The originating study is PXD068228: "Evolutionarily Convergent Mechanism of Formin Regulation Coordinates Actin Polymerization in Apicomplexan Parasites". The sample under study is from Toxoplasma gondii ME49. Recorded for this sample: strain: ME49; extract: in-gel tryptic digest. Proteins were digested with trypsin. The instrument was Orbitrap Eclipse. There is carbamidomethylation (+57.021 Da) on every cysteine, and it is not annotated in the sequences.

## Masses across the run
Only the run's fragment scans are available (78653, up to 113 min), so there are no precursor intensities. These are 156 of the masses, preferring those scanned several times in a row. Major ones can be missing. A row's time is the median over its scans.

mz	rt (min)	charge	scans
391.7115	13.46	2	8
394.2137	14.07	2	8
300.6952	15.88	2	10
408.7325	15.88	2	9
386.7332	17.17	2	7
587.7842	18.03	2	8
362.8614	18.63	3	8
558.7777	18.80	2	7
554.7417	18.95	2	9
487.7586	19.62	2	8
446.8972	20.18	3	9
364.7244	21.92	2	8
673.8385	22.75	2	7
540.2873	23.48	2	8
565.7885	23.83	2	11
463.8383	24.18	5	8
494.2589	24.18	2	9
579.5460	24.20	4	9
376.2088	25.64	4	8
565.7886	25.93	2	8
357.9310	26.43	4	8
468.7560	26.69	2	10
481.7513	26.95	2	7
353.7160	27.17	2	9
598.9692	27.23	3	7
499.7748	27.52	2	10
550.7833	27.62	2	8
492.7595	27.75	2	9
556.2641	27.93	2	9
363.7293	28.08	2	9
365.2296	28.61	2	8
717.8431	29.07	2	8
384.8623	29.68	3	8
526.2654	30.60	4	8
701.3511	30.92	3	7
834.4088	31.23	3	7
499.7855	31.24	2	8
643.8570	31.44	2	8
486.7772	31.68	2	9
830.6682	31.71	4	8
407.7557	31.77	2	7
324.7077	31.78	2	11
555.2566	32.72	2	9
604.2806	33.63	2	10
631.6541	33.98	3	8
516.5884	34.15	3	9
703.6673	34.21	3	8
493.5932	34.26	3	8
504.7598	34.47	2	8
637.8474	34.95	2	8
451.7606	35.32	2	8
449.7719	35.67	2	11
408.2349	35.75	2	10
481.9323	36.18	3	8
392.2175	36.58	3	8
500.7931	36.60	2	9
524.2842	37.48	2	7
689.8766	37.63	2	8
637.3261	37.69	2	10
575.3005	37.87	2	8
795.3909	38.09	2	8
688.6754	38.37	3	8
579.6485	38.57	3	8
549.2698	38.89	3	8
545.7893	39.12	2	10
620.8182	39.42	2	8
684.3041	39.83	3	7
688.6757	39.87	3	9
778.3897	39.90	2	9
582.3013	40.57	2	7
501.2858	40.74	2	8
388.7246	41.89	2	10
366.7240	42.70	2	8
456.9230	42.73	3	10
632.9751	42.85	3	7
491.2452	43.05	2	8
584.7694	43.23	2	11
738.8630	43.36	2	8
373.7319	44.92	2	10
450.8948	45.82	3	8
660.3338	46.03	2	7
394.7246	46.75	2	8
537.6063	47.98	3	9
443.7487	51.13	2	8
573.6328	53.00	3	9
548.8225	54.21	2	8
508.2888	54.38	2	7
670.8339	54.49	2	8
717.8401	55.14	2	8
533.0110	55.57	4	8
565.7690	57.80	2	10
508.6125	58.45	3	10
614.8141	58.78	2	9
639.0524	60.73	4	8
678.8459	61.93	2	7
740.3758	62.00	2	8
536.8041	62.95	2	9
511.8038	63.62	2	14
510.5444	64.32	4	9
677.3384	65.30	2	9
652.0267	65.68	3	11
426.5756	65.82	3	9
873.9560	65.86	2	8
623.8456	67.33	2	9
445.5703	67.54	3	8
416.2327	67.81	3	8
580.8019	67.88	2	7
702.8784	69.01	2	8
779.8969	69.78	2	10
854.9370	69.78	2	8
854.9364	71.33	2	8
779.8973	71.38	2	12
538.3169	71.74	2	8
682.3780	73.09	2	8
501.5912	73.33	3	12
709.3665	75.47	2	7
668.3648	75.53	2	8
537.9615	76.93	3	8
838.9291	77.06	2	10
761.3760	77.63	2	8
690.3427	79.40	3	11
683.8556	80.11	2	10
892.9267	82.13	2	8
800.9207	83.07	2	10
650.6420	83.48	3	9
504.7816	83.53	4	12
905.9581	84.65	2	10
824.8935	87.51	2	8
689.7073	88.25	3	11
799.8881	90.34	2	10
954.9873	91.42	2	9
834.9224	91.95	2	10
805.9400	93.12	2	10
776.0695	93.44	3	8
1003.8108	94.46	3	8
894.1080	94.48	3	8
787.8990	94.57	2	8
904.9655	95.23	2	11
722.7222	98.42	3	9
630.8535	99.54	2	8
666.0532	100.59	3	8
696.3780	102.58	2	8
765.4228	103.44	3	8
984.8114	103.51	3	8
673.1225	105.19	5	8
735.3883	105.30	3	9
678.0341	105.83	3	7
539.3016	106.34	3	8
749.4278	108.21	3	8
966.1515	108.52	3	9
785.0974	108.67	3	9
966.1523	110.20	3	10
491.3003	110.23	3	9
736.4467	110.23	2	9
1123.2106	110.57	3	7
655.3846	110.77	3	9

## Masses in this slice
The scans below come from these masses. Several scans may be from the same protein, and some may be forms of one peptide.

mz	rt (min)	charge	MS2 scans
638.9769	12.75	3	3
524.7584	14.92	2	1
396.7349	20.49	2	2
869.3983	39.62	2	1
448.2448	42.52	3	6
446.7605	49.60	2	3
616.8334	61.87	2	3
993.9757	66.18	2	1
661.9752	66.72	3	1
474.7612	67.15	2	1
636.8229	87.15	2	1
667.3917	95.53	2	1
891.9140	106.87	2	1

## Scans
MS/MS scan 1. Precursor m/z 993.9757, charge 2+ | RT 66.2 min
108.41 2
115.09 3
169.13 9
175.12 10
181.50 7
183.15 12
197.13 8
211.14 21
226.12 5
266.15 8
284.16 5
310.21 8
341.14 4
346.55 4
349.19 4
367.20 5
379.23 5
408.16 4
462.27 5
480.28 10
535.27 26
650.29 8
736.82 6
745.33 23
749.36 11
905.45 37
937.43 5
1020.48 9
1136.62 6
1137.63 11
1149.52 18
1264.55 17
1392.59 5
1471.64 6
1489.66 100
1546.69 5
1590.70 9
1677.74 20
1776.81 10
Peak identities: 169.13 -> internal-PV-28; 175.12 -> y1; 183.15 -> a2; 197.13 -> internal-PV; 211.14 -> b2; 226.12 -> internal-PQ; 266.15 -> internal-PVS-18; 284.16 -> internal-PVS; 310.21 -> b3; 379.23 -> b4-18; 480.28 -> b5-18; 535.27 -> y4; 650.29 -> y5; 736.82 -> y13-17(2+); 745.33 -> y13(2+); 749.36 -> y6; 905.45 -> y8; 937.43 -> y17(2+); 1020.48 -> y9; 1149.52 -> y10; 1264.55 -> y11; 1392.59 -> y12; 1471.64 -> y13-18; 1489.66 -> y13; 1590.70 -> y14; 1677.74 -> y15; 1776.81 -> y16
Potential peptides:
#1 LPVSTPQDEDGVVDCSLR: secure, 99%
Protein: Protoporphyrinogen oxidase (TGME49_272490, S8G9Y6)

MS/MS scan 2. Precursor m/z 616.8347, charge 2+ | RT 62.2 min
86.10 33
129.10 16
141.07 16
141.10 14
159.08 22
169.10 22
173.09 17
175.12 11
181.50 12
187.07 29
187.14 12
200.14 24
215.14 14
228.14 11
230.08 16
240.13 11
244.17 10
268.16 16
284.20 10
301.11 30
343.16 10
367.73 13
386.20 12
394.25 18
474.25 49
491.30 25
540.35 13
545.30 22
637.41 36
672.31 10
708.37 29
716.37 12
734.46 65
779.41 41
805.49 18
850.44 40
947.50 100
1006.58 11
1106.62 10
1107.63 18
Peak identities: 86.10 -> immonium L/I; 141.10 -> internal-PA-28; 169.10 -> internal-PA; 173.09 -> b2; 175.12 -> y1; 187.14 -> internal-TL-28; 215.14 -> internal-TL; 240.13 -> internal-PAA; 268.16 -> b3-18; 386.20 -> y3-17; 474.25 -> y9(2+); 545.30 -> y5; 708.37 -> y6; 779.41 -> y7; 850.44 -> y8; 947.50 -> y9
Potential peptides:
#1 ATLPAAYAALDR: secure, 99%
Protein: Protoporphyrinogen oxidase (TGME49_272490, S8G9Y6)
Another precursor seems to contribute: GENILTLTAEAPPPAKPK, charge 3, m/z 616.35; its peaks: 187.07 -> b2; 244.17 -> y2; 301.11 -> b3; 540.35 -> y5; 637.41 -> y6; 734.46 -> y7; 805.49 -> y8; 1106.62 -> y11

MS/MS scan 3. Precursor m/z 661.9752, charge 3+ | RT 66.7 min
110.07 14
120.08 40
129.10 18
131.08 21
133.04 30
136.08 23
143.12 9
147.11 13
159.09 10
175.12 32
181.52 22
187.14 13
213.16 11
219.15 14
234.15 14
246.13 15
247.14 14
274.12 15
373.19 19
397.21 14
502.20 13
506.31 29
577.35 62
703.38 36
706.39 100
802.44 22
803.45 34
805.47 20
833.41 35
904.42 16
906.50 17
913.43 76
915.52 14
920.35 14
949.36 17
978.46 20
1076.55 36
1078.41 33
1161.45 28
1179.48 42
Peak identities: 120.08 -> immonium F; 131.08 -> a2; 133.04 -> immonium C(cam); 175.12 -> y1; 506.31 -> y4; 577.35 -> y5; 706.39 -> y6; 805.47 -> y7; 833.41 -> y14(2+); 904.42 -> y15-18(2+); 906.50 -> y8; 913.43 -> y15(2+); 949.36 -> b8; 1078.41 -> b9; 1161.45 -> b10-18
Potential peptides:
#1 SACSEREEETVEAFIAR: secure, 99%
Protein: Protoporphyrinogen oxidase (TGME49_272490, S8G9Y6)

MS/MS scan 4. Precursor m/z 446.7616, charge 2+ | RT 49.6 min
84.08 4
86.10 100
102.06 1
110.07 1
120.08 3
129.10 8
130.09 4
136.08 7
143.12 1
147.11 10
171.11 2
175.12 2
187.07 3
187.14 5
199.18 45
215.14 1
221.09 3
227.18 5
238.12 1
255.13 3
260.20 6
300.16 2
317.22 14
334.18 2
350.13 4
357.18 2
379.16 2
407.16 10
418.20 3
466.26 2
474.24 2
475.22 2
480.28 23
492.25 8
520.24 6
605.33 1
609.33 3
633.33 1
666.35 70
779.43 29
Peak identities: 84.08 -> immonium K-17; 86.10 -> immonium L/I; 102.06 -> immonium E; 129.10 -> y1-18; 130.09 -> y1-17; 136.08 -> immonium Y; 143.12 -> internal-LG-28; 147.11 -> y1; 171.11 -> internal-LG; 187.07 -> internal-GE; 199.18 -> a2; 221.09 -> internal-YG; 227.18 -> b2; 260.20 -> y2; 300.16 -> internal-LGE; 317.22 -> y3; 334.18 -> internal-YGL; 350.13 -> internal-GEY; 407.16 -> internal-GEYG; 480.28 -> y4; 605.33 -> a6; 609.33 -> y5; 633.33 -> b6; 666.35 -> y6; 779.43 -> y7
Potential peptides:
#1 LLGEYGLK: secure, 99%
Protein: Ribosomal protein RPS9 (TGRH88_062360, A0A7J6JUT1)

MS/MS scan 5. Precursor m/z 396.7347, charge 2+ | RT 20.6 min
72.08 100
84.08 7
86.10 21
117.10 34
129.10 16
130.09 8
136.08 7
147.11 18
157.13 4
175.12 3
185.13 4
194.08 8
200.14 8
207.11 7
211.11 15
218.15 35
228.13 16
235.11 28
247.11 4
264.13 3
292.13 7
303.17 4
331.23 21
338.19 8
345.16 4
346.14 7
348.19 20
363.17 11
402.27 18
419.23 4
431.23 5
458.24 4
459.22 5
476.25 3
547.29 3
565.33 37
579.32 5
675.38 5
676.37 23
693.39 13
Peak identities: 72.08 -> immonium V; 84.08 -> immonium K-17; 86.10 -> immonium L/I; 129.10 -> y1-18; 130.09 -> y1-17; 136.08 -> immonium Y; 147.11 -> y1; 157.13 -> internal-AL-28; 185.13 -> internal-AL; 200.14 -> a2; 207.11 -> internal-YA-28; 211.11 -> b2-17; 218.15 -> y2; 228.13 -> b2; 235.11 -> internal-YA; 264.13 -> internal-QY-28; 292.13 -> internal-QY; 331.23 -> y3; 348.19 -> internal-YAL; 363.17 -> internal-QYA; 402.27 -> y4; 419.23 -> internal-YALA; 476.25 -> internal-QYAL; 565.33 -> y5; 676.37 -> y6-17; 693.39 -> y6
Potential peptides:
#1 VQYALAK: secure, 99%
Protein: Ribosomal protein RPS9 (TGRH88_062360, A0A7J6JUT1)

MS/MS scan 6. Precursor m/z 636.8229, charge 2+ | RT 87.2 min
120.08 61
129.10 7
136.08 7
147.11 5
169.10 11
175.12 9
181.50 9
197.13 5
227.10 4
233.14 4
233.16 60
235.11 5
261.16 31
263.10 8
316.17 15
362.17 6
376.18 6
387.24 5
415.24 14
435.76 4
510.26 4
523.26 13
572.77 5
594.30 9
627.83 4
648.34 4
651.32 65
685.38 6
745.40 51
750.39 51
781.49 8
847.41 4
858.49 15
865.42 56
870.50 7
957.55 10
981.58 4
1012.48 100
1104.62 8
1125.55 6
Peak identities: 120.08 -> immonium F; 175.12 -> y1; 233.16 -> a2; 235.11 -> internal-SF; 261.16 -> b2; 263.10 -> internal-FD; 362.17 -> internal-FDV; 523.26 -> b4; 594.30 -> y5; 651.32 -> y6; 750.39 -> b7; 865.42 -> y8; 1012.48 -> y9; 1125.55 -> y10
Potential peptides:
#1 FLFDVGANSFR: secure, 99%
Protein: Protoporphyrinogen oxidase (TGME49_272490, S8G9Y6)

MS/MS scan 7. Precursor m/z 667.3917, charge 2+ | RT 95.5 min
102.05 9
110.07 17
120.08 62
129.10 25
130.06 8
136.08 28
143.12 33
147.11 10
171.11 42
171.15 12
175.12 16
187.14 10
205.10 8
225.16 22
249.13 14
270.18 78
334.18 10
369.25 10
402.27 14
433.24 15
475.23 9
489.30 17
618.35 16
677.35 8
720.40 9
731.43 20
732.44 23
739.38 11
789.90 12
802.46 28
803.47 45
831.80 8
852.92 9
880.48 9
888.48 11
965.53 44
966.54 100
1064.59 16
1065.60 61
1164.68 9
Peak identities: 102.05 -> immonium E; 129.10 -> y1-18; 136.08 -> immonium Y; 143.12 -> a2; 147.11 -> y1; 171.11 -> b2; 270.18 -> b3; 334.18 -> internal-VYA; 369.25 -> b4; 402.27 -> y4; 433.24 -> internal-VVYA; 489.30 -> y5; 618.35 -> y6; 731.43 -> y7; 802.46 -> y8; 965.53 -> y9; 1064.59 -> y10
Potential peptides:
#1 GLVVYALESLAAK: secure, 99%
Protein: Protoporphyrinogen oxidase (TGME49_272490, S8G9Y6)

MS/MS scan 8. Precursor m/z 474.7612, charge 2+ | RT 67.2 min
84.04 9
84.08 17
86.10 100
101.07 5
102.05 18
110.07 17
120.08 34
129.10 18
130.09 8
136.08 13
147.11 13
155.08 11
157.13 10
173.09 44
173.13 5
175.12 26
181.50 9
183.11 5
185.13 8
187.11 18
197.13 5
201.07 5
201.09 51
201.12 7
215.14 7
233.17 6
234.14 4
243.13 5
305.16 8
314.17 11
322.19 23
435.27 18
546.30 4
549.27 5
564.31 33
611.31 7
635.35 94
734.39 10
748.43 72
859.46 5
Peak identities: 84.04 -> immonium E-18; 86.10 -> immonium L/I; 102.05 -> immonium E; 120.08 -> immonium F; 157.13 -> internal-IA-28; 173.09 -> a2; 175.12 -> y1; 185.13 -> internal-IA; 201.09 -> b2; 215.14 -> internal-EI-28; 243.13 -> internal-EI; 305.16 -> y2-17; 314.17 -> b3; 322.19 -> y2; 435.27 -> y3; 564.31 -> y4; 635.35 -> y5; 748.43 -> y6; 859.46 -> y7-18
Potential peptides:
#1 AEIAELFR: secure, 99%
Protein: Protoporphyrinogen oxidase (TGME49_272490, S8G9Y6)

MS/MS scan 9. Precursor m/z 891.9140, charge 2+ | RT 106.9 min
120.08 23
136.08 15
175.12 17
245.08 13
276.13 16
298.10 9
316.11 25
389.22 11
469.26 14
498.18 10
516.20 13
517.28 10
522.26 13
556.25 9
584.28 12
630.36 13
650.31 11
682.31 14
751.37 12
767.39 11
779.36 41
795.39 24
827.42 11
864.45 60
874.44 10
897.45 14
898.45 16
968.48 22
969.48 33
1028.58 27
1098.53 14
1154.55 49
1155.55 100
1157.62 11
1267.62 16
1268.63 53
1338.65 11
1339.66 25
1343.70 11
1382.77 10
Peak identities: 120.08 -> immonium F; 175.12 -> y1; 298.10 -> b3-18; 316.11 -> b3; 469.26 -> y3; 498.18 -> b5-18; 516.20 -> b5; 584.28 -> y4; 897.45 -> y7; 968.48 -> y8; 1154.55 -> y10; 1267.62 -> y11; 1338.65 -> y12
Potential peptides:
#1 EADEALGEAALEDFFR: secure, 99%
Protein: Protoporphyrinogen oxidase (TGME49_272490, S8G9Y6)

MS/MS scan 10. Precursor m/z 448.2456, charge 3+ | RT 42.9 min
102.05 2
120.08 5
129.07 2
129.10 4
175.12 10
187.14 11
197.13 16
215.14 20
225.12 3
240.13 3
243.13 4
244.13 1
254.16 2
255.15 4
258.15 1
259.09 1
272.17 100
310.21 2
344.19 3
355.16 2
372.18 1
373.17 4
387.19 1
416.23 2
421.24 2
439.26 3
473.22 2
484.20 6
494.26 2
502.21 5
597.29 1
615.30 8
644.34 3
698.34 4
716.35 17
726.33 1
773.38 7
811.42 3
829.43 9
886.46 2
Peak identities: 102.05 -> a1; 175.12 -> y1; 215.14 -> a2; 225.12 -> b2-18; 240.13 -> internal-EK-18; 243.13 -> b2; 244.13 -> internal-KD; 254.16 -> y2-18; 255.15 -> y2-17; 258.15 -> internal-EK; 259.09 -> internal-EE; 272.17 -> y2; 355.16 -> internal-EKD-18; 372.18 -> internal-LEE; 373.17 -> internal-EKD; 387.19 -> y3; 439.26 -> b4-18; 473.22 -> internal-TLEE; 494.26 -> y8(2+); 502.21 -> internal-EEKD; 644.34 -> y5; 773.38 -> y6; 886.46 -> y7
Potential peptides:
#1 ELLTLEEKDPR: secure, 99%
Protein: Ribosomal protein RPS9 (TGRH88_062360, A0A7J6JUT1)

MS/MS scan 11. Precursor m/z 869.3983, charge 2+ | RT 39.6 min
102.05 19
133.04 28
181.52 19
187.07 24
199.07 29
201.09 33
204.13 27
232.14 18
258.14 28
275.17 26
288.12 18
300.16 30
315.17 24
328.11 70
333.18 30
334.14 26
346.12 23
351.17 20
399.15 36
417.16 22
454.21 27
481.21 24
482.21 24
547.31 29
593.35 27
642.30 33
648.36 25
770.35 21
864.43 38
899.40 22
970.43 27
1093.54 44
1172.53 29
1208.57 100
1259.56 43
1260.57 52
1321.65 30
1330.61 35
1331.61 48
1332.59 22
Peak identities: 102.05 -> a1; 187.07 -> internal-EG; 199.07 -> b2-18; 201.09 -> internal-EA; 204.13 -> y2; 288.12 -> internal-SEA; 300.16 -> internal-ALD; 315.17 -> y3-18; 328.11 -> b3-18; 333.18 -> y3; 346.12 -> b3; 399.15 -> b4-18; 417.16 -> b4; 547.31 -> y5; 648.36 -> y6; 864.43 -> y8; 1093.54 -> y10; 1208.57 -> y11; 1321.65 -> y12
Potential peptides:
#1 ESEALDTQTDTTIEGK: probable, 90%
Protein: Protoporphyrinogen oxidase (TGME49_272490, S8G9Y6)

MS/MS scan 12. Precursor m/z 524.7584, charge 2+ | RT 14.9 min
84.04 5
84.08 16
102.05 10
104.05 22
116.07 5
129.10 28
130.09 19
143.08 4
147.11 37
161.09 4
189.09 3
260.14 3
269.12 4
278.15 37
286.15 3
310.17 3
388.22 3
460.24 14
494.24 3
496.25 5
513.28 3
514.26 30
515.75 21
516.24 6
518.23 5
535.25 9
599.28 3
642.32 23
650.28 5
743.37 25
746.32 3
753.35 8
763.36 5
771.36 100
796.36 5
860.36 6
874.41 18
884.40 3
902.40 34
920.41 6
Peak identities: 84.04 -> immonium E-18; 84.08 -> immonium K-17; 102.05 -> a1; 104.05 -> immonium M; 129.10 -> y1-18; 130.09 -> y1-17; 147.11 -> y1; 260.14 -> y2-18; 269.12 -> b2-17; 278.15 -> y2; 286.15 -> b2; 460.24 -> y7(2+); 496.25 -> b4-18; 513.28 -> internal-RLDQ; 514.26 -> b4; 515.75 -> prec-18(2+); 516.24 -> prec-17(2+); 518.23 -> y4-17; 535.25 -> y4; 642.32 -> b5; 650.28 -> y5; 743.37 -> a6; 753.35 -> b6-18; 763.36 -> y6; 771.36 -> b6; 874.41 -> a7; 884.40 -> b7-18; 902.40 -> b7
Potential peptides:
#1 ERLDQEMK: secure, 99%
Protein: Ribosomal protein RPS9 (TGRH88_062360, A0A7J6JUT1)

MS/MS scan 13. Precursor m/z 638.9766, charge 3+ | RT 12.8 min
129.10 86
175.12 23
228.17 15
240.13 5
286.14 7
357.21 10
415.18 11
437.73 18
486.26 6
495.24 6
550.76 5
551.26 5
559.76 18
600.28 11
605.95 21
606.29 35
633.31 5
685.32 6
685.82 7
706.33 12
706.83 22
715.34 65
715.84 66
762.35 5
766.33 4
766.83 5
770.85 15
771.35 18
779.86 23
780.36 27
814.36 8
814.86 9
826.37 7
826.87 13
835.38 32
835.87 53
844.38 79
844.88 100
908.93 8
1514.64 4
Peak identities: 175.12 -> y1; 286.14 -> b5(2+); 606.29 -> y16(3+); 706.83 -> y13-18(2+); 715.84 -> y13(2+); 771.35 -> y14-18(2+); 780.36 -> y14(2+); 826.37 -> b15-17(2+); 826.87 -> b15-17(2+) isotope; 908.93 -> y16(2+)
Potential peptides:
#1 PEKESTHAESETREGAR picked at isotope +1: outside chance, 35%
#2 AHSSEPFEGVLTNEELR: outside chance, 30%
#3 another sequence or form: outside chance, 35%
More than one peptide fits the precursor and some of the fragments.

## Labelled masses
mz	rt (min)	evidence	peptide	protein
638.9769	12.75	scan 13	PEKESTHAESETREGAR picked at isotope +1 (only a guess)	-
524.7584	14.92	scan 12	ERLDQEMK	Ribosomal protein RPS9 (A0A7J6JUT1)
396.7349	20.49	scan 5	VQYALAK	Ribosomal protein RPS9 (A0A7J6JUT1)
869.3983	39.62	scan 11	ESEALDTQTDTTIEGK	Protoporphyrinogen oxidase (S8G9Y6)
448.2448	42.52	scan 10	ELLTLEEKDPR	Ribosomal protein RPS9 (A0A7J6JUT1)
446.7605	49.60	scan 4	LLGEYGLK	Ribosomal protein RPS9 (A0A7J6JUT1)
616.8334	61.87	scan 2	ATLPAAYAALDR	Protoporphyrinogen oxidase (S8G9Y6)
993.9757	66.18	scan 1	LPVSTPQDEDGVVDCSLR	Protoporphyrinogen oxidase (S8G9Y6)
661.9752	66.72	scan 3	SACSEREEETVEAFIAR	Protoporphyrinogen oxidase (S8G9Y6)
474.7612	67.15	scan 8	AEIAELFR	Protoporphyrinogen oxidase (S8G9Y6)
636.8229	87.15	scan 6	FLFDVGANSFR	Protoporphyrinogen oxidase (S8G9Y6)
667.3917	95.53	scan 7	GLVVYALESLAAK	Protoporphyrinogen oxidase (S8G9Y6)
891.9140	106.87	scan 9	EADEALGEAALEDFFR	Protoporphyrinogen oxidase (S8G9Y6)

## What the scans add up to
- Scans 1, 2, 3, 6, 7, 8, 9 and 11: 8 peptides of Protoporphyrinogen oxidase (TGME49_272490, S8G9Y6). These scans cover residues 234-244, 373-389, 419-443, 534-551, 886-901, 956-963 and 966-981 of its 1028 residues.
- Scans 4, 5, 10 and 12: 4 peptides of Ribosomal protein RPS9 (TGRH88_062360, A0A7J6JUT1). These scans cover residues 22-37, 45-51 and 58-68 of its 188 residues.